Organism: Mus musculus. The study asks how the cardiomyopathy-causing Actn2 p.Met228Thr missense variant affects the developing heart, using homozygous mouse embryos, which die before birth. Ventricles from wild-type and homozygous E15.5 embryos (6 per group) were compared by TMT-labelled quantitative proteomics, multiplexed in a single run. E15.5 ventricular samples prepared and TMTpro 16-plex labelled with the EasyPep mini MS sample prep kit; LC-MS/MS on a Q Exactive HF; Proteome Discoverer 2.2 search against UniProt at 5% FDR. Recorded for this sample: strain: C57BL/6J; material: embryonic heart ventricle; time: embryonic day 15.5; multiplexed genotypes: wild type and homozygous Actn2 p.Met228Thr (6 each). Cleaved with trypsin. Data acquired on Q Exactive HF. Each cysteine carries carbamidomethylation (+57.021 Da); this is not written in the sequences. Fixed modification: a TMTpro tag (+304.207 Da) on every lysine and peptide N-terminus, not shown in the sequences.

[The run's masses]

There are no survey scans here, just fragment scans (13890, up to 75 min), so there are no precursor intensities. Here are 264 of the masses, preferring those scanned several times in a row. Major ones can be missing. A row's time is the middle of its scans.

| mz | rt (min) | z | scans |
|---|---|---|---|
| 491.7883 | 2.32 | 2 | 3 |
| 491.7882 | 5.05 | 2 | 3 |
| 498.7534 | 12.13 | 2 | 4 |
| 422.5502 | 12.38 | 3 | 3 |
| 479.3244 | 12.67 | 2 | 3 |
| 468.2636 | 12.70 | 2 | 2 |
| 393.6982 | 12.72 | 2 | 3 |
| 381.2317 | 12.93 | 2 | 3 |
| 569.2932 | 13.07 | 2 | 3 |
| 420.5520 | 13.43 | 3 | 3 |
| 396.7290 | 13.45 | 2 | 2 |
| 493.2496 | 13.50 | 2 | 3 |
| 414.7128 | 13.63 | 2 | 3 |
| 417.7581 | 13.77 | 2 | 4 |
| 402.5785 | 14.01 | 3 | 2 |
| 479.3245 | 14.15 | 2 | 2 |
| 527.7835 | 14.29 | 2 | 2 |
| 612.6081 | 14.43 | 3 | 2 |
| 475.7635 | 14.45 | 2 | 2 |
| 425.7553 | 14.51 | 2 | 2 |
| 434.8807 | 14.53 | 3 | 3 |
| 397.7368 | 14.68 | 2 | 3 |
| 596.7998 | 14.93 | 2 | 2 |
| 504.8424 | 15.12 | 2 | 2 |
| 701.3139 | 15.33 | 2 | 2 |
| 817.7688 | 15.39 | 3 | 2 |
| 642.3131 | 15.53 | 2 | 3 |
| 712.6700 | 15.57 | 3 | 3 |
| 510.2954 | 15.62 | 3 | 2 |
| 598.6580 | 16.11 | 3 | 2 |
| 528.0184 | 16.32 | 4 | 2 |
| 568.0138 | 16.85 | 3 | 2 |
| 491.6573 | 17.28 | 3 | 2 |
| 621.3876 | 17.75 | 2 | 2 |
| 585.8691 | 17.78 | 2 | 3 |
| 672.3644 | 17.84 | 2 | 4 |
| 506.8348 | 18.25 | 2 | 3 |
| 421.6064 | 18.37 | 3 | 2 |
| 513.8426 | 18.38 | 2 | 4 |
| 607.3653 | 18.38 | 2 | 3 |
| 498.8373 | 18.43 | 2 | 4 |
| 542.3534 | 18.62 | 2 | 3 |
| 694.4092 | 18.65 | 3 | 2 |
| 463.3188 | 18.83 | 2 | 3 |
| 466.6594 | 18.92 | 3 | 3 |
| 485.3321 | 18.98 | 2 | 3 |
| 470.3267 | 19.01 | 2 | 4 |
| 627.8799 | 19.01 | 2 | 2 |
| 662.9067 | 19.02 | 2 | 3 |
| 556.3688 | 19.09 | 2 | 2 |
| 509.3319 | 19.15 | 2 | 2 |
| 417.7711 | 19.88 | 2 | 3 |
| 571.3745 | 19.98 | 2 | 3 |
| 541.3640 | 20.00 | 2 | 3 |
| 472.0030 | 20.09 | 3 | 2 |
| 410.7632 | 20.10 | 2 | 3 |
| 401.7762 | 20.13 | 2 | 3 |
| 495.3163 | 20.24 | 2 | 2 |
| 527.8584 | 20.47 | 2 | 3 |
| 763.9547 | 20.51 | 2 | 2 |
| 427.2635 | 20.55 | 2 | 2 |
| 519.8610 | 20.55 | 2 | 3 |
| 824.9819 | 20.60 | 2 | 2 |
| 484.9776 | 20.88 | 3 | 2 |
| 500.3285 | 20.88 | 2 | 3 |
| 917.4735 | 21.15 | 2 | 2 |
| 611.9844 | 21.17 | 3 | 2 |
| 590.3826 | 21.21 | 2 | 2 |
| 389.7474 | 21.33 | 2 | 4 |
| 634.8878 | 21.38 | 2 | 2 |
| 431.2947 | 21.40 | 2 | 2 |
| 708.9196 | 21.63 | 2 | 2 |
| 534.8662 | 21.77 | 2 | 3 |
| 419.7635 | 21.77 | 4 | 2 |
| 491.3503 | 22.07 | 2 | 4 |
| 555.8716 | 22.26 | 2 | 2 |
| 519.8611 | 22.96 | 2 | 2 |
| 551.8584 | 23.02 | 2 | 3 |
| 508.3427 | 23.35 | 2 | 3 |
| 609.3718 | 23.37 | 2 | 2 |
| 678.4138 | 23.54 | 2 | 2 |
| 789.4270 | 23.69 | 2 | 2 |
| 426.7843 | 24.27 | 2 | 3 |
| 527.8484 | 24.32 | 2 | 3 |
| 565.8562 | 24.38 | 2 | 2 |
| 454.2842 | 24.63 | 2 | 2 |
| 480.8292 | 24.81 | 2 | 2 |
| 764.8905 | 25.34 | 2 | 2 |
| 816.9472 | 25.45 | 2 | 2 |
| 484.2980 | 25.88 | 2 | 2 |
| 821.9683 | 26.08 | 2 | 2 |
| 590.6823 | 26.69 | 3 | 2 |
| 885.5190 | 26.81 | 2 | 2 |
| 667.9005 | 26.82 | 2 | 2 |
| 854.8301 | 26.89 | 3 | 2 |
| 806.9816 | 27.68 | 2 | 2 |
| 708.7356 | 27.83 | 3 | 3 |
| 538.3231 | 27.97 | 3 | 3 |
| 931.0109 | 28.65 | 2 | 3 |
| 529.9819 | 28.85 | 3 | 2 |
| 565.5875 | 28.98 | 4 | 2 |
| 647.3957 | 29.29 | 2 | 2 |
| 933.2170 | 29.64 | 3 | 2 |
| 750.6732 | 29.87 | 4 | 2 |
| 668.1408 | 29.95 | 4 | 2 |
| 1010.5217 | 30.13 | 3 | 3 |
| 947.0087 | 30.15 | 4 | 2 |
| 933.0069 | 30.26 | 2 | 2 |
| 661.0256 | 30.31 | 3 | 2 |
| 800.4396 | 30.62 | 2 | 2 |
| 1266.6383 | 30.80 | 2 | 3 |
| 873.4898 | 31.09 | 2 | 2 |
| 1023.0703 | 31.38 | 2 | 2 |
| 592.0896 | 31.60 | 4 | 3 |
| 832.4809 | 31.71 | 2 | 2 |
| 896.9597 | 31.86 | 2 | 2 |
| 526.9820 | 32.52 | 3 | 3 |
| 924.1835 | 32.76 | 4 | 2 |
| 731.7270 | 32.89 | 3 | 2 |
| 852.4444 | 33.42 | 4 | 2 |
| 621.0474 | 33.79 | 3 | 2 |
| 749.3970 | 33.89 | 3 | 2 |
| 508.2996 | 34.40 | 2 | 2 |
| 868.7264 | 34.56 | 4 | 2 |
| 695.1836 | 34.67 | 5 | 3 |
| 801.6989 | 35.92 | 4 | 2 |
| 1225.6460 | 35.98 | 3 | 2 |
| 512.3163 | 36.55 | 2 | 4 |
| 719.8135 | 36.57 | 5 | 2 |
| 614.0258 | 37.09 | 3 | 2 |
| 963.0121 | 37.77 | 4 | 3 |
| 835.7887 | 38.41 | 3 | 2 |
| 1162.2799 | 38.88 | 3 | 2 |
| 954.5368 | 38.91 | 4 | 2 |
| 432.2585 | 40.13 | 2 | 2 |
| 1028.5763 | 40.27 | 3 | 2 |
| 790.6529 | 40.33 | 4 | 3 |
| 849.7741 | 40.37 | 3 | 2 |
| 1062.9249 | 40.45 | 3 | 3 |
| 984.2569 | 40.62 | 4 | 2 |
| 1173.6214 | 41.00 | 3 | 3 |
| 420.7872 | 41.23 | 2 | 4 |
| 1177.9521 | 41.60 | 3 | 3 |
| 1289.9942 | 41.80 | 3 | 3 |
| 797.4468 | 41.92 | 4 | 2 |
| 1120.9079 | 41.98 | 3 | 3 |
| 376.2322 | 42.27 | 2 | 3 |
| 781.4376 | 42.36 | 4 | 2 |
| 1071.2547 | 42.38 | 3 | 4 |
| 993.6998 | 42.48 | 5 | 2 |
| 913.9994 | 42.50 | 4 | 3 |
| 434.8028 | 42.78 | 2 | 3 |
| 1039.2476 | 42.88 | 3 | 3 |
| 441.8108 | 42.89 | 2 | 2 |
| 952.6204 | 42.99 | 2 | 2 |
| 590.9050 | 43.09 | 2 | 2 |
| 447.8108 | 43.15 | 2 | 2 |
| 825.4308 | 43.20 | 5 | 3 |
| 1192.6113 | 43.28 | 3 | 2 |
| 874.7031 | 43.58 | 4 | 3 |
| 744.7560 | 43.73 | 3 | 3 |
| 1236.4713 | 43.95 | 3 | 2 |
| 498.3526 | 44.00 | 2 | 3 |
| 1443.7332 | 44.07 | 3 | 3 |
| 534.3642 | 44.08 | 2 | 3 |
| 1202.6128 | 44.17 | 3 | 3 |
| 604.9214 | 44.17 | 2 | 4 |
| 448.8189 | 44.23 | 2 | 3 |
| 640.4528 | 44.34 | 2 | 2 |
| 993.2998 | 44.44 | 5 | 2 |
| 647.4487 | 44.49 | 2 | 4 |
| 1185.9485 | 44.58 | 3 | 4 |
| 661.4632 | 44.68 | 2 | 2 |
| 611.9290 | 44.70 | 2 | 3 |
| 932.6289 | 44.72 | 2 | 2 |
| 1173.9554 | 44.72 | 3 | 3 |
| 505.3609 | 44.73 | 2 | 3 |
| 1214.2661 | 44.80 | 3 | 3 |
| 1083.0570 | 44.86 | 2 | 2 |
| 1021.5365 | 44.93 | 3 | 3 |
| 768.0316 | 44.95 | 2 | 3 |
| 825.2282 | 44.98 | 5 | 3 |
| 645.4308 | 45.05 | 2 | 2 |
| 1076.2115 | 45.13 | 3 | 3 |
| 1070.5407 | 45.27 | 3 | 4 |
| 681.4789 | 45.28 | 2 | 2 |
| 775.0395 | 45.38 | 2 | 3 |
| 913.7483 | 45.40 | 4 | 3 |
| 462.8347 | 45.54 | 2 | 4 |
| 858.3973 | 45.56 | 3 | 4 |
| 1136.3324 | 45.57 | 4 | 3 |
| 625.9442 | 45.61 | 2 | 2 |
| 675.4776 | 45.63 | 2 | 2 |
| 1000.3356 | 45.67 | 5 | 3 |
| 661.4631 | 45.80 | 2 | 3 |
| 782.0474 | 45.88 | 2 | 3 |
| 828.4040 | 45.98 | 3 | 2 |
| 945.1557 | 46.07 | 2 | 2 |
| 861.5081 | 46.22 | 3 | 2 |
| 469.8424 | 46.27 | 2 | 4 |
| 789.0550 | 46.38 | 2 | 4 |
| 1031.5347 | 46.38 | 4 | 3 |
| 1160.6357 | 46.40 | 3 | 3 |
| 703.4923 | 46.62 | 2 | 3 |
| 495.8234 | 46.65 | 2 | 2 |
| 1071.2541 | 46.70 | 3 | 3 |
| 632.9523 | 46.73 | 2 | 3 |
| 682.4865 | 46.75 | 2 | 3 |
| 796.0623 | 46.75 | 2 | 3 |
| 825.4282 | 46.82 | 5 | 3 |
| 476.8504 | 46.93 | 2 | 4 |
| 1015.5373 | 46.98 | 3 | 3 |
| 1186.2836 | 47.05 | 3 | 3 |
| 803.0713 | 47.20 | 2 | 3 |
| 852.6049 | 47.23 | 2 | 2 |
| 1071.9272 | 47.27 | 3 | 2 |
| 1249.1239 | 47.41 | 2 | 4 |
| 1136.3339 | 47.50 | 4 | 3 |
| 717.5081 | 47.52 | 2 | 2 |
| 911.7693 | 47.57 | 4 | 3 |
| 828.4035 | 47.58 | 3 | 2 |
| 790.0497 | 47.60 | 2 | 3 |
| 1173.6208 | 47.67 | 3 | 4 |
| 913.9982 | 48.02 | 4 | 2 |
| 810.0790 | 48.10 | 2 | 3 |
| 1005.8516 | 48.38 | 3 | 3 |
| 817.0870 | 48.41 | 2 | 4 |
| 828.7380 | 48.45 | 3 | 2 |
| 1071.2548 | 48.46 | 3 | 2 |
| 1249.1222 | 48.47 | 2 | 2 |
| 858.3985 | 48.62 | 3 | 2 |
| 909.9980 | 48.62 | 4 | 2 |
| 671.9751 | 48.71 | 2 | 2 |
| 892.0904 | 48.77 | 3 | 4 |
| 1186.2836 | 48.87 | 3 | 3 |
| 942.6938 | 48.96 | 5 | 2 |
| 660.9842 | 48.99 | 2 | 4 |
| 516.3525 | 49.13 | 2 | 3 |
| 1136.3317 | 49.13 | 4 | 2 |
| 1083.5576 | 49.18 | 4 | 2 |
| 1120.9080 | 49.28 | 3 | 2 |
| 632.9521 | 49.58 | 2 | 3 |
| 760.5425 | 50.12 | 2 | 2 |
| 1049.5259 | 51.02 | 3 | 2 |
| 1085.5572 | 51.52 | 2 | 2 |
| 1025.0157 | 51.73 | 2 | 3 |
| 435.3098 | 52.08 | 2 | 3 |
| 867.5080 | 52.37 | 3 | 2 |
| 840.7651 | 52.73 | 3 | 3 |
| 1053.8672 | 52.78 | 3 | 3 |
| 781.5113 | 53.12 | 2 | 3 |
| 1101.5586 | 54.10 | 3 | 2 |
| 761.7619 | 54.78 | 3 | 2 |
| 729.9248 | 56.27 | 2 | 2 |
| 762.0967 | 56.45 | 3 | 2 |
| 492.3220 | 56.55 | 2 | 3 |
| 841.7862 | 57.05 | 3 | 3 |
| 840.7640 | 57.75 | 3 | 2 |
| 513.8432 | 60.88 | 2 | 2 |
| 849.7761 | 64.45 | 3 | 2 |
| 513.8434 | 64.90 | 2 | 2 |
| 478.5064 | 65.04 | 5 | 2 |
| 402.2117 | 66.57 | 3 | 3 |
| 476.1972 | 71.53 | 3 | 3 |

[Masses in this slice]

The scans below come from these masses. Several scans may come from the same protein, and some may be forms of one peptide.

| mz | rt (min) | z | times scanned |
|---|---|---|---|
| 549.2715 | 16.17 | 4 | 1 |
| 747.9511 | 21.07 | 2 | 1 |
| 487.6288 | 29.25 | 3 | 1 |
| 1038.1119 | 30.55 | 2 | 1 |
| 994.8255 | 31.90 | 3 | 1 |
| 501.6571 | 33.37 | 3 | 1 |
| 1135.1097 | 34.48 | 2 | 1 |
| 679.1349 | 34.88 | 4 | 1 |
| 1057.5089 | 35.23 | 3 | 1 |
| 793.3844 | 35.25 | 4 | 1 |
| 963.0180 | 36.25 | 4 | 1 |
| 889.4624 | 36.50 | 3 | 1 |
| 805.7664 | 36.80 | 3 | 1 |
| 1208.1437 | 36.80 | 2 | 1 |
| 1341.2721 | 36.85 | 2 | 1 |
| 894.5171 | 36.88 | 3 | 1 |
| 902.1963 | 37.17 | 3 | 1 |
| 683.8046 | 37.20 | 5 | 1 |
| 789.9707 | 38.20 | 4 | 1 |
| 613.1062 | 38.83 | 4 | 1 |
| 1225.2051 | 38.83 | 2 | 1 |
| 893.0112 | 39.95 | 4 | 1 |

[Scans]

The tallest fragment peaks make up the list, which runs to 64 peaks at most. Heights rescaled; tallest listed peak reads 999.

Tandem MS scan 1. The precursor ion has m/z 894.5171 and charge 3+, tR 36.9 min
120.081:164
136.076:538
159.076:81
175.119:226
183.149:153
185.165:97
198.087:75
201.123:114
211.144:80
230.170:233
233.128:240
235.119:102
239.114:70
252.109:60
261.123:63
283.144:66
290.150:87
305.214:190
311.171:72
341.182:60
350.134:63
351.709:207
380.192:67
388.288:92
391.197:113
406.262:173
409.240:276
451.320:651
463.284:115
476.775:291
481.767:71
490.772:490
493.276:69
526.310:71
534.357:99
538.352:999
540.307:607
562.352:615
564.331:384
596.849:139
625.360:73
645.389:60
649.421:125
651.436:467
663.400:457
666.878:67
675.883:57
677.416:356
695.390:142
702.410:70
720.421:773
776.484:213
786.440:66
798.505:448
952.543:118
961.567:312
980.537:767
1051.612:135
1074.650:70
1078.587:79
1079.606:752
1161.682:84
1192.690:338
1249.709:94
Peptide: TGVTGPYVLGTGLSLYFLSK
Confidence: 99%
Protein: ATP synthase peripheral stalk subunit b, mitochondrial (Atp5pb, Q9CQQ7)
Peak identities: 120.081 is immonium F, 136.076 is immonium Y, 159.076 is TG internal, 201.123 is VT internal, 233.128 is PY-CO internal, 261.123 is PY internal, 305.214 is tag ion, 406.262 is b1, 451.320 is y1, 463.284 is b2, 534.357 is a3, 538.352 is y2, 562.352 is b3, 645.389 is b4-H2O, 651.436 is y3, 663.400 is b4, 702.410 is b5-H2O, 720.421 is b5, 798.505 is y4, 952.543 is a7, 961.567 is y5, 980.537 is b7, 1051.612 is a8, 1074.650 is y6, 1079.606 is b8, 1161.682 is y7, 1192.690 is b9, 1249.709 is b10

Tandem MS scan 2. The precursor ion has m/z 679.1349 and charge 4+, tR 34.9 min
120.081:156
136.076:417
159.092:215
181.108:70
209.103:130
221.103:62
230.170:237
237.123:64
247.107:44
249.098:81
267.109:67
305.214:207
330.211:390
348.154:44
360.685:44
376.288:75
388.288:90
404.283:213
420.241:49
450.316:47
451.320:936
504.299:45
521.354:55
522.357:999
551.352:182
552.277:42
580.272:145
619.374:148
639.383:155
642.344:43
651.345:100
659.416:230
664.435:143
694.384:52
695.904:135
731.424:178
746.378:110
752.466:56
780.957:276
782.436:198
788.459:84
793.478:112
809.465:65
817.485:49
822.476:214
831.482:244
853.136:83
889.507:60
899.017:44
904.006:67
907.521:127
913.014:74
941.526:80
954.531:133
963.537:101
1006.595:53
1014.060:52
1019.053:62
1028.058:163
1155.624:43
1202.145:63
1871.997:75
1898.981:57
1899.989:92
Peptide: VFLENVIRDAVTYTEHAK
Confidence: 99%
Protein: Histone H4 (H4c1, P62806)
Peak identities: 120.081 is immonium F, 136.076 is immonium Y, 181.108 is HA-CO internal, 209.103 is HA internal, 249.098 is EH-H2O internal, 267.109 is EH internal, 305.214 is tag ion, 330.211 is y3²⁺, 376.288 is a1, 404.283 is b1, 451.320 is y1, 522.357 is y2, 551.352 is b2, 659.416 is y3, 664.435 is b3, 695.904 is b9²⁺, 731.424 is b10²⁺, 780.957 is b11²⁺, 788.459 is y4, 793.478 is b4, 822.476 is b12-H2O²⁺, 831.482 is b12²⁺, 889.507 is y5, 904.006 is y13²⁺, 907.521 is b5, 913.014 is b13²⁺, 954.531 is b14-H2O²⁺, 963.537 is b14²⁺, 1006.595 is b6, 1019.053 is b15-H2O²⁺, 1028.058 is b15²⁺, 1155.624 is y17²⁺

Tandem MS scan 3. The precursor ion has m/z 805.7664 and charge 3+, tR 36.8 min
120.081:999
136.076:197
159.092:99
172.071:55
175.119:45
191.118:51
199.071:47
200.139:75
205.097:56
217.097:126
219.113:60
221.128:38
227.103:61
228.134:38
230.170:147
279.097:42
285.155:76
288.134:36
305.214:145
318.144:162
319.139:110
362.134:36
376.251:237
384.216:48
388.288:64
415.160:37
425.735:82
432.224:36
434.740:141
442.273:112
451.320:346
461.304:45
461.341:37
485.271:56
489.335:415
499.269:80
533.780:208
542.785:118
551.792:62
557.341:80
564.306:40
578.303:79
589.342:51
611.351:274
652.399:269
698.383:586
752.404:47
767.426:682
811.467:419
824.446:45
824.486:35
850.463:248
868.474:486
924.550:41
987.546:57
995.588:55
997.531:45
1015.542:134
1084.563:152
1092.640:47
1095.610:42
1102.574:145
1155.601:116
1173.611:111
Peptide: ALYDTFSAFGNILSCK
Confidence: 99%
Protein: Polyadenylate-binding protein 1 (Pabpc1, P29341)
Peak identities: 120.081 is immonium F, 136.076 is immonium Y, 172.071 is GN internal, 191.118 is AF-CO internal, 200.139 is NI-CO internal, 205.097 is FG internal, 219.113 is AF internal, 228.134 is NI internal, 279.097 is YD internal, 285.155 is GNI internal, 305.214 is tag ion, 319.139 is FGN internal, 376.251 is b1, 432.224 is FGNI internal, 451.320 is y1, 461.341 is a2, 489.335 is b2, 611.351 is y2, 652.399 is b3, 698.383 is y3, 767.426 is b4, 811.467 is y4, 850.463 is b5-H2O, 868.474 is b5, 924.550 is y5, 987.546 is a6, 997.531 is b6-H2O, 1015.542 is b6, 1084.563 is b7-H2O, 1095.610 is y7, 1102.574 is b7, 1155.601 is b8-H2O, 1173.611 is b8

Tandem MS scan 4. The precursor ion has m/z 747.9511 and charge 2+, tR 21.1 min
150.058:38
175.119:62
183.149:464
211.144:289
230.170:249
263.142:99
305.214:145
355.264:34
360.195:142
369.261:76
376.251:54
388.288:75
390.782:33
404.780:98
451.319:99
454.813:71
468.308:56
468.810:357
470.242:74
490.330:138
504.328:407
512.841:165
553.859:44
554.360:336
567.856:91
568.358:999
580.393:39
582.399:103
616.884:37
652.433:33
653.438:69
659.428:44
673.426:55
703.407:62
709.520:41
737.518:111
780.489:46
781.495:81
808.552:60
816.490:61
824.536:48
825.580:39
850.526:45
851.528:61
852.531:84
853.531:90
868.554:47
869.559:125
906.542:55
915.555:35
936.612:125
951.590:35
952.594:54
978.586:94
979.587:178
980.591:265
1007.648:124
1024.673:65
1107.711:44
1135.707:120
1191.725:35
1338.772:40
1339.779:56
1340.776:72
Peptide: KAQAQPIM
Confidence: 99%
Protein: ATP synthase peripheral stalk subunit b, mitochondrial (Atp5pb, Q9CQQ7)
Peak identities: 150.058 is y1, 263.142 is y2, 305.214 is tag ion, 360.195 is y3, 470.242 is y4-H2O, 504.328 is b4²⁺, 568.358 is b5²⁺, 616.884 is b6²⁺, 673.426 is b7²⁺, 709.520 is a1, 737.518 is b1, 808.552 is b2, 936.612 is b3, 1007.648 is b4, 1107.711 is a5, 1135.707 is b5

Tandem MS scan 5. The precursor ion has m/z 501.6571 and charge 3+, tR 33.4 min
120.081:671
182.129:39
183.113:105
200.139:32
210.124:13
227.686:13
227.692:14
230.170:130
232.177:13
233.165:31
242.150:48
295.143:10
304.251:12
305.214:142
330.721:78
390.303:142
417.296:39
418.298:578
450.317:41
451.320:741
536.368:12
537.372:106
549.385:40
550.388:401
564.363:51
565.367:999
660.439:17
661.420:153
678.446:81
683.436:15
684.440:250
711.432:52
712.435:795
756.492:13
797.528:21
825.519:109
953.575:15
Peptide: LFFLQVK
Confidence: 99%
Protein: Moesin (Msn, P26041) (or a close relative)
Peak identities: 120.081 is immonium F, 242.150 is LQ internal, 295.143 is FF internal, 305.214 is tag ion, 390.303 is a1, 418.298 is b1, 451.320 is y1, 537.372 is a2, 550.388 is y2, 565.367 is b2, 660.439 is y3-H2O, 661.420 is y3-NH3, 678.446 is y3, 684.440 is a3, 712.435 is b3, 797.528 is a4, 825.519 is b4, 953.575 is b5

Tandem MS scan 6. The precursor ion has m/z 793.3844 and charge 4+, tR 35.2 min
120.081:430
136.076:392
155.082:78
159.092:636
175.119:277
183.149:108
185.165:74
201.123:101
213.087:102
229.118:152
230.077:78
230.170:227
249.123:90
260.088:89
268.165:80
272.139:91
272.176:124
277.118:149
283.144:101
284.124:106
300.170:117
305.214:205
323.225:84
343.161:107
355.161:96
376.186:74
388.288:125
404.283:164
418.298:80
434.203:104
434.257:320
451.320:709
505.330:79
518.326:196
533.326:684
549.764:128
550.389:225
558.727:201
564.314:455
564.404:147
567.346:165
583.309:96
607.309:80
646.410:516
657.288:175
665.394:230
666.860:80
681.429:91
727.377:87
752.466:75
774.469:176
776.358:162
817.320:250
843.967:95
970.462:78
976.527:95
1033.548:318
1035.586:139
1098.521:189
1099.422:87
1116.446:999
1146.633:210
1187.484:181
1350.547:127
Peptide: EVIQSDGLWLVEFYAP(+15.99)WCGHCQR
Confidence: 65%
Also possible: EVIQSDGLWLVEFYAPW(+15.99)CGHCQR [5%]
Positional isomers that this scan does not fully resolve.
Protein: Protein disulfide-isomerase A6 (Pdia6, Q922R8), if the peptide is right
Peak identities (top candidate): 120.081 is immonium F, 136.076 is immonium Y, 159.092 is immonium W, 175.119 is y1, 201.123 is VE-CO internal, 229.118 is VE internal, 249.123 is EF-CO internal, 260.088 is SDG internal, 272.176 is LW-CO internal, 277.118 is EF internal, 300.170 is LW internal, 305.214 is tag ion, 376.186 is VEF internal, 434.257 is b1, 505.330 is a2, 533.326 is b2, 558.727 is y8²⁺, 646.410 is b3, 657.288 is y5, 774.469 is b4, 817.320 is y6, 976.527 is b6, 1033.548 is b7, 1099.422 is y8-NH3, 1116.446 is y8, 1146.633 is b8, 1187.484 is y9, 1350.547 is y10

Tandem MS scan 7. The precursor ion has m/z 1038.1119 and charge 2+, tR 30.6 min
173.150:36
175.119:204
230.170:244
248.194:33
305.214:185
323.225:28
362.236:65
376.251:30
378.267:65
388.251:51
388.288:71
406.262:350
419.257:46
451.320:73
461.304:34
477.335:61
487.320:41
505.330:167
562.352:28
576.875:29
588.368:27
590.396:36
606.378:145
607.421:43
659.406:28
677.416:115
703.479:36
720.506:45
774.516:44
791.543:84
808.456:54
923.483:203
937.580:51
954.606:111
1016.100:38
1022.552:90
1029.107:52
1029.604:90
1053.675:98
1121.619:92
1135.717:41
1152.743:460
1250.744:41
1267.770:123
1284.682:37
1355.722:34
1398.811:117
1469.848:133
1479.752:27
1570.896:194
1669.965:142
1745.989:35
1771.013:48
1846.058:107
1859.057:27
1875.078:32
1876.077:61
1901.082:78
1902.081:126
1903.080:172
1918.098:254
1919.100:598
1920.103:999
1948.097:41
Peptide: TVTAMDVVYALKR
Confidence: 99%
Protein: Histone H4 (H4c1, P62806)
Peak identities: 175.119 is y1, 305.214 is tag ion, 378.267 is a1, 406.262 is b1, 477.335 is a2, 487.320 is b2-H2O, 505.330 is b2, 576.875 is y7²⁺, 588.368 is b3-H2O, 590.396 is y2-NH3, 606.378 is b3, 607.421 is y2, 659.406 is b4-H2O, 677.416 is b4, 703.479 is y3-NH3, 720.506 is y3, 774.516 is y4-NH3, 791.543 is y4, 808.456 is b5, 923.483 is b6, 937.580 is y5-NH3, 954.606 is y5, 1022.552 is b7, 1029.107 is prec-H2O²⁺, 1029.604 is prec-NH3²⁺, 1053.675 is y6, 1121.619 is b8, 1135.717 is y7-NH3, 1152.743 is y7, 1250.744 is y8-NH3, 1267.770 is y8, 1284.682 is b9, 1355.722 is b10, 1398.811 is y9, 1469.848 is y10, 1570.896 is y11, 1669.965 is y12

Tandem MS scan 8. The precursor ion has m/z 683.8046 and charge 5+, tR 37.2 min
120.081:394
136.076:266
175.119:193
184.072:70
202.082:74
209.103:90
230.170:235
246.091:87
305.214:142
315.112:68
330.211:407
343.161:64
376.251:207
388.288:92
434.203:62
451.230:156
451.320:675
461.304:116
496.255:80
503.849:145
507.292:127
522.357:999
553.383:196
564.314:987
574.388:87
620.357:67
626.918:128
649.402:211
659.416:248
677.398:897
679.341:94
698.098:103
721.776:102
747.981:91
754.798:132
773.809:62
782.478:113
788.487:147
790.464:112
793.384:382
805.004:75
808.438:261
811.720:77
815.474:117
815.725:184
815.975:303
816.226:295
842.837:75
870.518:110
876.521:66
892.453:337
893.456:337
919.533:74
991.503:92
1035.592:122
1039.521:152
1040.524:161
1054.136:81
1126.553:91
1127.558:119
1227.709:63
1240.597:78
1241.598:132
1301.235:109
Against scan 2, this peptide measures about 701.48 Da heavier. Recurring here: that scan's y1, y2, y3 and y3²⁺.
Peptide: GVLKVFLENVIRDAVTYTEHAK
Confidence: 99%
Protein: Histone H4 (H4c1, P62806)
Peak identities: 120.081 is immonium F, 136.076 is immonium Y, 305.214 is tag ion, 330.211 is y3²⁺, 343.161 is ENV internal, 451.320 is y1, 461.304 is b2, 503.849 is b4²⁺, 522.357 is y2, 553.383 is b5²⁺, 574.388 is b3, 626.918 is b6²⁺, 659.416 is y3, 698.098 is b13³⁺, 721.776 is b14³⁺, 747.981 is b8²⁺, 754.798 is b15³⁺, 788.487 is b16³⁺, 805.004 is b9²⁺, 842.837 is b17³⁺, 876.521 is b18³⁺, 919.533 is b19³⁺

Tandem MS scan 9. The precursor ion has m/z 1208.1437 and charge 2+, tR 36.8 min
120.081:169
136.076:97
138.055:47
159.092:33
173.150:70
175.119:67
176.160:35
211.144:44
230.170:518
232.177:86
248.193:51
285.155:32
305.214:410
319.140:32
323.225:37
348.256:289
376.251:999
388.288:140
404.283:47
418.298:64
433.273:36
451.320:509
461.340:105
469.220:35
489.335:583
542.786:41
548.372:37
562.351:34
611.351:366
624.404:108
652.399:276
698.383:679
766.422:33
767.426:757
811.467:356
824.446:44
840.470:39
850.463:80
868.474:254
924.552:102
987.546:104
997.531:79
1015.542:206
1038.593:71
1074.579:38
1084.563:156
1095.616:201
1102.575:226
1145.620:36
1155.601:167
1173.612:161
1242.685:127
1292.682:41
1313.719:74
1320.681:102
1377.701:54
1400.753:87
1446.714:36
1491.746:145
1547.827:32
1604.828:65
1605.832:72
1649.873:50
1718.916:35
Same neutral mass as scan 3, in a different charge state and at about the same time. Shared peaks include that scan's b7, b8, y1, y2, y3, y4, y5 and y7.
Peptide: ALYDTFSAFGNILSCK
Confidence: 99%
Protein: Polyadenylate-binding protein 1 (Pabpc1, P29341)
Peak identities: 120.081 is immonium F, 136.076 is immonium Y, 285.155 is GNI internal, 305.214 is tag ion, 319.140 is FGN internal, 348.256 is a1, 376.251 is b1, 451.320 is y1, 461.340 is a2, 489.335 is b2, 611.351 is y2, 624.404 is a3, 652.399 is b3, 698.383 is y3, 767.426 is b4, 811.467 is y4, 850.463 is b5-H2O, 868.474 is b5, 924.552 is y5, 987.546 is a6, 997.531 is b6-H2O, 1015.542 is b6, 1038.593 is y6, 1074.579 is a7, 1084.563 is b7-H2O, 1095.616 is y7, 1102.575 is b7, 1145.620 is a8, 1155.601 is b8-H2O, 1173.612 is b8, 1242.685 is y8, 1292.682 is a9, 1313.719 is y9, 1320.681 is b9, 1377.701 is b10, 1400.753 is y10, 1491.746 is b11, 1547.827 is y11, 1604.828 is b12, 1605.832 is b12 13C

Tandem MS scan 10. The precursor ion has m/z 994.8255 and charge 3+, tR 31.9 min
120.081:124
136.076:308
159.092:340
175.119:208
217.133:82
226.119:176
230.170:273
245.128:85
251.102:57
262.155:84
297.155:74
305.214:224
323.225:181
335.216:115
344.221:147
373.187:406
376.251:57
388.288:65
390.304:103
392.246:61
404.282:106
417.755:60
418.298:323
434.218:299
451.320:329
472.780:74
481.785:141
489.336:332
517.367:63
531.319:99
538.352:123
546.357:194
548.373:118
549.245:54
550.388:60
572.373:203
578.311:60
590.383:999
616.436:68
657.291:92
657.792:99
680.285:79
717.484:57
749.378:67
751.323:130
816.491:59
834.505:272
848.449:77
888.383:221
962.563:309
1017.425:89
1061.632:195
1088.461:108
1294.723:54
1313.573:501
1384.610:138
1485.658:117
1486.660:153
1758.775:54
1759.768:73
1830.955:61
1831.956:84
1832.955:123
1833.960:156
Peptide: IATPFQVYSWTAPQAEHAMDCVR
Confidence: 99%
Protein: Clustered mitochondria protein homolog (Cluh, Q5SW19)
Peak identities: 120.081 is immonium F, 136.076 is immonium Y, 159.092 is immonium W, 175.119 is y1, 217.133 is PF-CO internal, 226.119 is PQ internal, 245.128 is PF internal, 251.102 is YS internal, 297.155 is APQ internal, 305.214 is tag ion, 373.187 is PFQ internal, 390.304 is a1, 418.298 is b1, 434.218 is y3, 489.336 is b2, 549.245 is y4, 572.373 is b3-H2O, 590.383 is b3, 657.291 is y11²⁺, 657.792 is y11²⁺ 13C, 680.285 is y5, 751.323 is y6, 816.491 is b5-H2O, 834.505 is b5, 888.383 is y7, 962.563 is b6, 1017.425 is y8, 1061.632 is b7, 1088.461 is y9, 1313.573 is y11, 1384.610 is y12, 1485.658 is y13, 1486.660 is y13 13C, 1758.775 is y15, 1759.768 is y15 13C

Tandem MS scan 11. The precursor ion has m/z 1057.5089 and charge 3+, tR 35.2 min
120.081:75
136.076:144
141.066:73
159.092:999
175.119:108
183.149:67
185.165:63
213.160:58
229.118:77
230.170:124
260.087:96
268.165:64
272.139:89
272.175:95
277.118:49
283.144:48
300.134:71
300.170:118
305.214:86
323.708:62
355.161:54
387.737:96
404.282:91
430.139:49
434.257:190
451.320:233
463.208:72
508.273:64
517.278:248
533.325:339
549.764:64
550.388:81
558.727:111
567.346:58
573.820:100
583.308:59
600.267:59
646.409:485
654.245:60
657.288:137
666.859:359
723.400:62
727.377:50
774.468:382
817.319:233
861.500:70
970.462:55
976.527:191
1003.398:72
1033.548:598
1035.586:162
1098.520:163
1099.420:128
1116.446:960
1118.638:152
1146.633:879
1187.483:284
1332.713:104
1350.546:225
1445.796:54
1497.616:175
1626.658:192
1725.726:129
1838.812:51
Peptide: EVIQSDGLWLVEFYAP(+15.99)WCGHCQR
Confidence: 90%
Protein: Protein disulfide-isomerase A6 (Pdia6, Q922R8)
Peak identities: 120.081 is immonium F, 136.076 is immonium Y, 159.092 is immonium W, 175.119 is y1, 185.165 is VI-CO internal, 213.160 is VI internal, 229.118 is VE internal, 260.087 is SDG internal, 272.139 is P(+15.99)W-CO internal, 272.175 is LW-CO internal, 277.118 is EF internal, 300.134 is P(+15.99)W internal, 300.170 is LW internal, 305.214 is tag ion, 434.257 is b1, 463.208 is y3, 533.325 is b2, 558.727 is y8²⁺, 600.267 is y4, 646.409 is b3, 654.245 is P(+15.99)WCGH internal, 657.288 is y5, 774.468 is b4, 817.319 is y6, 861.500 is b5, 976.527 is b6, 1003.398 is y7, 1033.548 is b7, 1099.420 is y8-NH3, 1116.446 is y8, 1118.638 is a8, 1146.633 is b8, 1187.483 is y9, 1332.713 is b9, 1350.546 is y10, 1445.796 is b10, 1497.616 is y11, 1626.658 is y12, 1725.726 is y13, 1838.812 is y14

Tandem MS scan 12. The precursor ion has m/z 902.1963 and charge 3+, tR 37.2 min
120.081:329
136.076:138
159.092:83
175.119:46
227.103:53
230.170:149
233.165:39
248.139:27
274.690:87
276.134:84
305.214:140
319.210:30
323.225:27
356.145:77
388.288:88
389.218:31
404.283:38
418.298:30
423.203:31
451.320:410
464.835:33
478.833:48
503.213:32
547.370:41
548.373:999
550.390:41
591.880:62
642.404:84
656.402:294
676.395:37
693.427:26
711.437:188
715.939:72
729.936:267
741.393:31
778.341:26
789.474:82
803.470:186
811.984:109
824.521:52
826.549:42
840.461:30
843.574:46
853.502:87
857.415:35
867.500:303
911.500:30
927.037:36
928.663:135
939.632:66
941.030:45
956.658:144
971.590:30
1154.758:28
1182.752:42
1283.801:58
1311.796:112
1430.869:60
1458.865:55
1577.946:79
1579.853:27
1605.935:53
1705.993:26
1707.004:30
Peptide: VRLGLIPEEFFQFLYPK
Confidence: 99%
Protein: ATP synthase peripheral stalk subunit b, mitochondrial (Atp5pb, Q9CQQ7)
Peak identities: 120.081 is immonium F, 136.076 is immonium Y, 227.103 is PE internal, 248.139 is FQ-CO internal, 274.690 is y2²⁺, 276.134 is FQ internal, 305.214 is tag ion, 356.145 is PEE internal, 389.218 is QFL internal, 404.283 is b1, 423.203 is FFQ internal, 451.320 is y1, 478.833 is b6²⁺, 503.213 is PEEF internal, 548.373 is y2, 591.880 is b8²⁺, 656.402 is b9²⁺, 693.427 is y3-H2O, 711.437 is y3, 729.936 is b10²⁺, 778.341 is PEEFFQ internal, 803.470 is b11²⁺, 824.521 is y4, 826.549 is b5-NH3, 843.574 is b5, 867.500 is b12²⁺, 928.663 is a6, 939.632 is b6-NH3, 941.030 is b13²⁺, 956.658 is b6, 971.590 is y5, 1154.758 is a8, 1182.752 is b8, 1283.801 is a9, 1311.796 is b9, 1430.869 is a10, 1458.865 is b10, 1577.946 is a11, 1605.935 is b11

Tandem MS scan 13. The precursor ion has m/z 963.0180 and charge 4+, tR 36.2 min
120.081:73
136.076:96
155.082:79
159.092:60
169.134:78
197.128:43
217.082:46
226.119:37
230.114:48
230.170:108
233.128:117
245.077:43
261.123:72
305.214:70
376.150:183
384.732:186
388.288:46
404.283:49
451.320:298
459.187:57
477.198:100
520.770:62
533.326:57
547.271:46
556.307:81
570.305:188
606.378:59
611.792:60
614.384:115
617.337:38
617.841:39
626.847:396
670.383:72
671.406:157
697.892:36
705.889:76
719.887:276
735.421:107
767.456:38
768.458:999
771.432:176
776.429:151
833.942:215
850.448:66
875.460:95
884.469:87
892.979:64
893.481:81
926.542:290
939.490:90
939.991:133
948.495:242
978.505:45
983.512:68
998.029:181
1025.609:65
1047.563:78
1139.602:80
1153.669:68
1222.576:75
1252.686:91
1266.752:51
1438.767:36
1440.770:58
Peptide: VEHTPDGVLWLDTQVVLAMPYDTPVPGYK
Confidence: 99%
Protein: Glycogen phosphorylase, brain form (Pygb, Q8CI94)
Peak identities: 136.076 is immonium Y, 155.082 is PG internal, 159.092 is immonium W, 169.134 is PV-CO internal, 197.128 is PV internal, 217.082 is DT internal, 230.114 is TQ internal, 233.128 is PY-CO internal, 261.123 is PY internal, 305.214 is tag ion, 376.150 is PYD internal, 384.732 is y4²⁺, 404.283 is b1, 451.320 is y1, 477.198 is PYDT internal, 520.770 is b7²⁺, 533.326 is b2, 570.305 is b8²⁺, 614.384 is y2, 617.841 is b9-H2O²⁺, 626.847 is b9²⁺, 670.383 is b3, 671.406 is y3, 719.887 is b10²⁺, 768.458 is y4, 771.432 is b4, 776.429 is b11²⁺, 833.942 is b12²⁺, 875.460 is b13-H2O²⁺, 884.469 is b13²⁺, 939.490 is b14-H2O²⁺, 939.991 is b14-H2O²⁺ 13C, 948.495 is b14²⁺, 983.512 is b6, 998.029 is b15²⁺, 1047.563 is b16²⁺, 1139.602 is b8, 1252.686 is b9, 1438.767 is b10, 1440.770 is y10

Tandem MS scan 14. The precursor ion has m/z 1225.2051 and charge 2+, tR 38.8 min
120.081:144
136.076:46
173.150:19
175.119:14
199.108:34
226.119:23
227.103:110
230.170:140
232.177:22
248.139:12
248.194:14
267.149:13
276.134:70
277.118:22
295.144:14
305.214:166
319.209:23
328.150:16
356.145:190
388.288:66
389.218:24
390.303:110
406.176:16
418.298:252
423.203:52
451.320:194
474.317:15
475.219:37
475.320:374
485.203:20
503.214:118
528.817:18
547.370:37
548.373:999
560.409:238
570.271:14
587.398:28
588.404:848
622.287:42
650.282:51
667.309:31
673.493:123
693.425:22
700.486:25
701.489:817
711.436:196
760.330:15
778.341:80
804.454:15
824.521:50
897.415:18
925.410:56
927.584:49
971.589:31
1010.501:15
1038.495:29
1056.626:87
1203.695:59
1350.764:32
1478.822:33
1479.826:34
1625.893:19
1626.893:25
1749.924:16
Compared with scan 12, the neutral mass is about 255.17 Da lighter. Recurring here: scan 12's y1, y2, y3, y4 and y5. Shifted by that mass: that scan's b5 to 588.404 (b3 here), b6 to 701.489 (b4 here), b8 to 927.584 (b6 here), b9 to 1056.626 (b7 here), b10 to 1203.695 (b8 here).
Peptide: LGLIPEEFFQFLYPK
Confidence: 99%
Protein: ATP synthase peripheral stalk subunit b, mitochondrial (Atp5pb, Q9CQQ7)
Peak identities: 120.081 is immonium F, 136.076 is immonium Y, 199.108 is PE-CO internal, 227.103 is PE internal, 248.139 is FQ-CO internal, 267.149 is FF-CO internal, 276.134 is FQ internal, 277.118 is EF internal, 295.144 is FF internal, 305.214 is tag ion, 356.145 is PEE internal, 389.218 is QFL internal, 390.303 is a1, 418.298 is b1, 423.203 is FFQ internal, 451.320 is y1, 475.320 is b2, 503.214 is PEEF internal, 548.373 is y2, 560.409 is a3, 570.271 is FFQF internal, 588.404 is b3, 650.282 is PEEFF internal, 673.493 is a4, 693.425 is y3-H2O, 701.489 is b4, 711.436 is y3, 778.341 is PEEFFQ internal, 824.521 is y4, 927.584 is b6, 971.589 is y5, 1056.626 is b7, 1203.695 is b8, 1350.764 is b9, 1478.822 is b10, 1479.826 is b10 13C, 1625.893 is b11, 1626.893 is b11 13C

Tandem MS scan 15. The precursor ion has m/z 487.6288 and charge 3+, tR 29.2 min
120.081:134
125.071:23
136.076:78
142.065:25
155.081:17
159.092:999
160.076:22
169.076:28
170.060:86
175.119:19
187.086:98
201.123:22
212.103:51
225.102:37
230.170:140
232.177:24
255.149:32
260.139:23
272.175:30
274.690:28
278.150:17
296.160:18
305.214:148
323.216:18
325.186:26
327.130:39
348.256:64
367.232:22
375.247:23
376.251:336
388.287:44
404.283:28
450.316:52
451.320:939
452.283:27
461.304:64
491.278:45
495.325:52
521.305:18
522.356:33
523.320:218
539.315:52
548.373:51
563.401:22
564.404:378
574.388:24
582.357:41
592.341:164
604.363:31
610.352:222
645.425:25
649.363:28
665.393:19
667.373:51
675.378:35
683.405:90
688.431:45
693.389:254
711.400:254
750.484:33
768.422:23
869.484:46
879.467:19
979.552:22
Peptide: AFSTWLK
Confidence: 99%
Protein: Moesin (Msn, P26041)
Peak identities: 120.081 is immonium F, 159.092 is immonium W, 305.214 is tag ion, 348.256 is a1, 367.232 is y3-NH3²⁺, 376.251 is b1, 451.320 is y1, 495.325 is a2, 523.320 is b2, 564.404 is y2, 582.357 is a3, 592.341 is b3-H2O, 610.352 is b3, 683.405 is a4, 693.389 is b4-H2O, 711.400 is b4, 750.484 is y3, 879.467 is b5-H2O

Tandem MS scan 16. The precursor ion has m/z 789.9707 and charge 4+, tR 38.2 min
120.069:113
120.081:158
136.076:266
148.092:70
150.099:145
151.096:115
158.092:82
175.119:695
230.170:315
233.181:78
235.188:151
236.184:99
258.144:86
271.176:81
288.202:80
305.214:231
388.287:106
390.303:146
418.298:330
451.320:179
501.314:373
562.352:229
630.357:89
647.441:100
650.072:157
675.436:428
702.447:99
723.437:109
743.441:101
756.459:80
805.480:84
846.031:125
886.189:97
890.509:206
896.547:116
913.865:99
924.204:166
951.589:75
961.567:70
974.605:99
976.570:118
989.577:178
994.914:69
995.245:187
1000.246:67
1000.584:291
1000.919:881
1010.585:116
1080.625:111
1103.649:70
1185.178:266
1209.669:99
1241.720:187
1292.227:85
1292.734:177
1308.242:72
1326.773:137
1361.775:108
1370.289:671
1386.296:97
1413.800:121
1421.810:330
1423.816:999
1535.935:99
Peptide: ISGLIYEETRGVLKVFLENVIR
Confidence: 99%
Protein: Histone H4 (H4c1, P62806)
Peak identities: 120.081 is immonium F, 136.076 is immonium Y, 158.092 is y1-NH3, 175.119 is y1, 258.144 is SGL internal, 271.176 is y2-NH3, 288.202 is y2, 305.214 is tag ion, 390.303 is a1, 418.298 is b1, 501.314 is y4, 562.352 is b3, 630.357 is y5, 647.441 is a4, 650.072 is y14³⁺, 675.436 is b4, 723.437 is b14³⁺, 743.441 is y6, 756.459 is b15³⁺, 805.480 is b16³⁺, 846.031 is y12²⁺, 886.189 is b18³⁺, 890.509 is y7, 913.865 is y21³⁺, 924.204 is b19³⁺, 951.589 is b6, 974.605 is y14²⁺, 989.577 is y8, 994.914 is b21³⁺, 995.245 is b21³⁺ 13C, 1080.625 is b7, 1103.649 is y16²⁺, 1185.178 is y17²⁺, 1209.669 is b8, 1241.720 is y18²⁺, 1326.773 is y20²⁺, 1361.775 is y21-NH3²⁺, 1370.289 is y21²⁺

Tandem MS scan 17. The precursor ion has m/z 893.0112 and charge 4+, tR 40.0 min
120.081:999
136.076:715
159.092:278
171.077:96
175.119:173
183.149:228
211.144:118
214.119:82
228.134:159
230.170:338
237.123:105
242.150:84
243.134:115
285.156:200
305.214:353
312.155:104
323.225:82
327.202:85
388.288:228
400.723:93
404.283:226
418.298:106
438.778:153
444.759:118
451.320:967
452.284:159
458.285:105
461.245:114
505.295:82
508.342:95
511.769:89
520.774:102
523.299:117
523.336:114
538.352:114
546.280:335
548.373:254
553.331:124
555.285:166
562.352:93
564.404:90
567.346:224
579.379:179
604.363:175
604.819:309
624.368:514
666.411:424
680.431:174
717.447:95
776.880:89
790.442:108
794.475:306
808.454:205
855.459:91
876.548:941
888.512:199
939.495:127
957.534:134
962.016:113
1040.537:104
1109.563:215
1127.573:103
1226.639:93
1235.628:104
Peptide: FTAPSMTSVLEQLNVINGILFIPLSQK
Confidence: 90%
Protein: Clustered mitochondria protein homolog (Cluh, Q5SW19)
Peak identities: 120.081 is immonium F, 183.149 is IP-CO internal, 211.144 is IP internal, 214.119 is NV internal, 228.134 is LN internal, 242.150 is QL internal, 243.134 is LE internal, 285.156 is ING internal, 305.214 is tag ion, 327.202 is LNV internal, 438.778 is y5²⁺, 451.320 is y1, 452.284 is b1, 553.331 is b2, 562.352 is y2-NH3, 579.379 is y2, 624.368 is b3, 666.411 is y3, 790.442 is b5-H2O, 808.454 is b5, 876.548 is y5, 888.512 is prec-H2O⁴⁺, 939.495 is b6, 1040.537 is b7, 1109.563 is b8-H2O, 1127.573 is b8, 1226.639 is b9

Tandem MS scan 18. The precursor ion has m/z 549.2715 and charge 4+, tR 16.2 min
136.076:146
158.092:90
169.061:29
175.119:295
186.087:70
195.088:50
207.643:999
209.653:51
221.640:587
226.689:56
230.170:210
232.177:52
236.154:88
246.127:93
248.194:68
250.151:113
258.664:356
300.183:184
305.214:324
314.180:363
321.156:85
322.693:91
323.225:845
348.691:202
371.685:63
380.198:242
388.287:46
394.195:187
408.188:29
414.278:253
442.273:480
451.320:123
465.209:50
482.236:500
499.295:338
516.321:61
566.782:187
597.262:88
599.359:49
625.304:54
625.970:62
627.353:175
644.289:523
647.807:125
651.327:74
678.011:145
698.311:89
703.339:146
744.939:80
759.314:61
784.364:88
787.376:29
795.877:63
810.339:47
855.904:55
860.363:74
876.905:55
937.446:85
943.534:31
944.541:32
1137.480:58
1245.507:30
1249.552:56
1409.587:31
Peptide: no reliable match

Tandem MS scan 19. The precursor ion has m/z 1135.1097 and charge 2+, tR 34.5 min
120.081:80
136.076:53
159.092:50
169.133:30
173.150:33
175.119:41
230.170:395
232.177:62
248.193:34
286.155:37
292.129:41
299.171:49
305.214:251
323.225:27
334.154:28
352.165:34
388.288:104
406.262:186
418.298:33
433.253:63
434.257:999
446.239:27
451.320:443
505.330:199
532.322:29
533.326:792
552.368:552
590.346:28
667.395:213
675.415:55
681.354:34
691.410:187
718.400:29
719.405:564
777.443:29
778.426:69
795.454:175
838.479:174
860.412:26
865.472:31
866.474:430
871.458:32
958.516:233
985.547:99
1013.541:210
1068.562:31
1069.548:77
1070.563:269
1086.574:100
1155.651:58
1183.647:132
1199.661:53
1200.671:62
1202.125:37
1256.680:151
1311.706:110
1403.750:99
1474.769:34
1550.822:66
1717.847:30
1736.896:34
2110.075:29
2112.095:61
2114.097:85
Peptide: EVWFFGLQYQDTK
Confidence: 99%
Protein: Moesin (Msn, P26041)
Peak identities: 120.081 is immonium F, 136.076 is immonium Y, 159.092 is immonium W, 286.155 is VW internal, 292.129 is QY internal, 299.171 is GLQ internal, 305.214 is tag ion, 334.154 is WF internal, 352.165 is FFG internal, 406.262 is a1, 434.257 is b1, 446.239 is FGLQ internal, 451.320 is y1, 505.330 is a2, 533.326 is b2, 552.368 is y2, 667.395 is y3, 691.410 is a3, 719.405 is b3, 777.443 is y4-H2O, 778.426 is y4-NH3, 795.454 is y4, 838.479 is a4, 866.474 is b4, 958.516 is y5, 985.547 is a5, 1013.541 is b5, 1068.562 is y6-H2O, 1069.548 is y6-NH3, 1070.563 is b6, 1086.574 is y6, 1155.651 is a7, 1183.647 is b7, 1199.661 is y7, 1200.671 is y7 13C, 1256.680 is y8, 1311.706 is b8, 1403.750 is y9, 1474.769 is b9, 1550.822 is y10, 1717.847 is b11, 1736.896 is y11

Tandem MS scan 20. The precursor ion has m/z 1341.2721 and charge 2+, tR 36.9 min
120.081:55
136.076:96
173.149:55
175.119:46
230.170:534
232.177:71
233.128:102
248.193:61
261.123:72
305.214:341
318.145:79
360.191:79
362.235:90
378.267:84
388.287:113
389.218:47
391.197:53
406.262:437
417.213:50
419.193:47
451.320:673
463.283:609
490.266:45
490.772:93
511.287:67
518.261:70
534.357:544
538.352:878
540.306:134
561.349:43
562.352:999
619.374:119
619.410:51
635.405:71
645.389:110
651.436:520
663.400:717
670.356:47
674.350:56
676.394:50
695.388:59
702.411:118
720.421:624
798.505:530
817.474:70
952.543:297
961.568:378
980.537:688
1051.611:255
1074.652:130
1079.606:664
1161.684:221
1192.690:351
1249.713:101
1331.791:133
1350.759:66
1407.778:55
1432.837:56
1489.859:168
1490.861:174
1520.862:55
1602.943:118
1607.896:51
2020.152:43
The same neutral mass as scan 1, at another charge and at about the same time. Recurring here: that scan's b10, y1, y2, y3, y4, y5, y6 and y7.
Peptide: TGVTGPYVLGTGLSLYFLSK
Confidence: 99%
Protein: ATP synthase peripheral stalk subunit b, mitochondrial (Atp5pb, Q9CQQ7)
Peak identities: 120.081 is immonium F, 136.076 is immonium Y, 233.128 is PY-CO internal, 261.123 is PY internal, 305.214 is tag ion, 318.145 is GPY internal, 360.191 is PYV internal, 378.267 is a1, 406.262 is b1, 417.213 is GPYV internal, 419.193 is TGPY internal, 451.320 is y1, 463.283 is b2, 534.357 is a3, 538.352 is y2, 562.352 is b3, 635.405 is a4, 645.389 is b4-H2O, 651.436 is y3, 663.400 is b4, 702.411 is b5-H2O, 720.421 is b5, 798.505 is y4, 817.474 is b6, 952.543 is a7, 961.568 is y5, 980.537 is b7, 1051.611 is a8, 1074.652 is y6, 1079.606 is b8, 1161.684 is y7, 1192.690 is b9, 1249.713 is b10, 1331.791 is y9, 1350.759 is b11, 1407.778 is b12, 1432.837 is y10, 1489.859 is y11, 1490.861 is y11 13C, 1520.862 is b13, 1602.943 is y12, 1607.896 is b14

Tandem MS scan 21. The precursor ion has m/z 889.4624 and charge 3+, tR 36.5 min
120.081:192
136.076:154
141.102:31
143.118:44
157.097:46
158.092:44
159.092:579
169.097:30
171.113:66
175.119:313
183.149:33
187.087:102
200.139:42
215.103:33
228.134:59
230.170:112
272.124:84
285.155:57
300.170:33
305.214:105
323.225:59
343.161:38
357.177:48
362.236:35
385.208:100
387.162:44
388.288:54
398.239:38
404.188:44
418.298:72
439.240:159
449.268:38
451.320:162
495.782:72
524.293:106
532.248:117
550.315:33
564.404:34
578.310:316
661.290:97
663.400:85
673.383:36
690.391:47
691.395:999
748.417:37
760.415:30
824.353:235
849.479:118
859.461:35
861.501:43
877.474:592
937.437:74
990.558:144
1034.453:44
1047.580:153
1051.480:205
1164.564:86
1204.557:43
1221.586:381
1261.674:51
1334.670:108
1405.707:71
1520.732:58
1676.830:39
Peptide: GSELWLGVDALGLNIYEQNDR
Confidence: 99%
Protein: Moesin (Msn, P26041)
Peak identities: 136.076 is immonium Y, 143.118 is LG-CO internal, 157.097 is GV internal, 158.092 is y1-NH3, 159.092 is immonium W, 171.113 is LG internal, 175.119 is y1, 200.139 is LN-CO internal, 215.103 is VD internal, 228.134 is LN internal, 272.124 is GVD internal, 285.155 is GLN internal, 300.170 is LW internal, 305.214 is tag ion, 343.161 is GVDA internal, 357.177 is DALG internal, 362.236 is b1, 385.208 is LGVD internal, 387.162 is y3-NH3, 398.239 is LGLN internal, 404.188 is y3, 449.268 is b2, 532.248 is y4, 550.315 is a3, 578.310 is b3, 661.290 is y5, 663.400 is a4, 673.383 is b4-H2O, 691.395 is b4, 824.353 is y6, 849.479 is a5, 859.461 is b5-H2O, 877.474 is b5, 937.437 is y7, 990.558 is b6, 1034.453 is y8-NH3, 1047.580 is b7, 1051.480 is y8, 1164.564 is y9, 1204.557 is y10-NH3, 1221.586 is y10, 1261.674 is b9, 1334.670 is y11, 1405.707 is y12, 1520.732 is y13, 1676.830 is y15

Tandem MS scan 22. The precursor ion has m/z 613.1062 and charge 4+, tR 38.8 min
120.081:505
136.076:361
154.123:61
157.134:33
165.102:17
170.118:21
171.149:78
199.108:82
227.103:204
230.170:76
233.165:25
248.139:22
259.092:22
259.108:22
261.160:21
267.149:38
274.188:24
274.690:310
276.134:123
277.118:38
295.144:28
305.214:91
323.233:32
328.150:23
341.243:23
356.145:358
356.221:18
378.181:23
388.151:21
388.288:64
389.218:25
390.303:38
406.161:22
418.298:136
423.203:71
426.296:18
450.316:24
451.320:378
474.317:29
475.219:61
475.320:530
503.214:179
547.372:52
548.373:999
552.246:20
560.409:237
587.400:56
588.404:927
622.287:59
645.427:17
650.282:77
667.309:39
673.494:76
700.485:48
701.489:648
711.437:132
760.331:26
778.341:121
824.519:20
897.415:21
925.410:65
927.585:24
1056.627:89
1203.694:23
The same neutral mass as scan 14, at another charge and at about the same time. The peaks in common include scan 14's b4, b6, b7, b8, y1, y2, y3 and y4.
Peptide: LGLIPEEFFQFLYPK
Confidence: 99%
Protein: ATP synthase peripheral stalk subunit b, mitochondrial (Atp5pb, Q9CQQ7)
Peak identities: 120.081 is immonium F, 136.076 is immonium Y, 199.108 is PE-CO internal, 227.103 is PE internal, 233.165 is FL-CO internal, 248.139 is FQ-CO internal, 259.092 is EE internal, 259.108 is EF-H2O internal, 261.160 is FL internal, 267.149 is FF-CO internal, 274.690 is y2²⁺, 276.134 is FQ internal, 277.118 is EF internal, 295.144 is FF internal, 305.214 is tag ion, 356.145 is PEE internal, 356.221 is y3²⁺, 388.151 is EEF-H2O internal, 389.218 is QFL internal, 390.303 is a1, 406.161 is EEF internal, 418.298 is b1, 423.203 is FFQ internal, 451.320 is y1, 475.320 is b2, 503.214 is PEEF internal, 548.373 is y2, 552.246 is EFFQ internal, 560.409 is a3, 588.404 is b3, 650.282 is PEEFF internal, 673.494 is a4, 701.489 is b4, 711.437 is y3, 778.341 is PEEFFQ internal, 824.519 is y4, 927.585 is b6, 1056.627 is b7, 1203.694 is b8

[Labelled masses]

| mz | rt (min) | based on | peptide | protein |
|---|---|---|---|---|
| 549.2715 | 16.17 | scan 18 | not assigned | - |
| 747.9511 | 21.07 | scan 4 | KAQAQPIM | Atp5pb |
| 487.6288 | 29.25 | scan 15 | AFSTWLK | Msn |
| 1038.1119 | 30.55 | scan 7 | TVTAMDVVYALKR | H4c1 |
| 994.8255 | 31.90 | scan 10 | IATPFQVYSWTAPQAEHAMDCVR | Cluh |
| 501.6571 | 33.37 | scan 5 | LFFLQVK | Msn (or a close relative) |
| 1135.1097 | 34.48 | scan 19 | EVWFFGLQYQDTK | Msn |
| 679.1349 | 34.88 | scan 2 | VFLENVIRDAVTYTEHAK | H4c1 |
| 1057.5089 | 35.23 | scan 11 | EVIQSDGLWLVEFYAP(+15.99)WCGHCQR | Pdia6 |
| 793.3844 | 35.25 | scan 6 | EVIQSDGLWLVEFYAP(+15.99)WCGHCQR (uncertain) | Pdia6, if the peptide is right |
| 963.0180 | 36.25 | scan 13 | VEHTPDGVLWLDTQVVLAMPYDTPVPGYK | Pygb |
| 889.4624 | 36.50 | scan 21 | GSELWLGVDALGLNIYEQNDR | Msn |
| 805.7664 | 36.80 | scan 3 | ALYDTFSAFGNILSCK | Pabpc1 |
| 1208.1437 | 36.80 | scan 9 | ALYDTFSAFGNILSCK | Pabpc1 |
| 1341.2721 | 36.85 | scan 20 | TGVTGPYVLGTGLSLYFLSK | Atp5pb |
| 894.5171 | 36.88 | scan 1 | TGVTGPYVLGTGLSLYFLSK | Atp5pb |
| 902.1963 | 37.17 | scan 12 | VRLGLIPEEFFQFLYPK | Atp5pb |
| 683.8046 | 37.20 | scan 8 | GVLKVFLENVIRDAVTYTEHAK | H4c1 |
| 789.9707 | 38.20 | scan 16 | ISGLIYEETRGVLKVFLENVIR | H4c1 |
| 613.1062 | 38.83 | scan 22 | LGLIPEEFFQFLYPK | Atp5pb |
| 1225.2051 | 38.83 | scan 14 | LGLIPEEFFQFLYPK | Atp5pb |
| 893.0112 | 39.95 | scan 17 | FTAPSMTSVLEQLNVINGILFIPLSQK | Cluh |

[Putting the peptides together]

- Scans 1, 4, 12, 14, 20 and 22: 4 peptides of ATP synthase peripheral stalk subunit b, mitochondrial (Atp5pb, Q9CQQ7). These scans cover residues 54-90 and 249-256 of its 256 residues.
- Scans 2, 7, 8 and 16: 4 peptides of Histone H4 (H4c1, P62806). These scans cover residues 47-78 and 81-93 of its 103 residues.
- Scans 5, 15, 19 and 21: 4 peptides of Moesin (Msn, P26041). These scans cover residues 41-60, 101-107 and 213-233 of its 577 residues. 1 of the peptides could also come from a close relative.
- Scans 10 and 17: 2 peptides of Clustered mitochondria protein homolog (Cluh, Q5SW19). These scans cover residues 313-335 and 1227-1253 of its 1315 residues.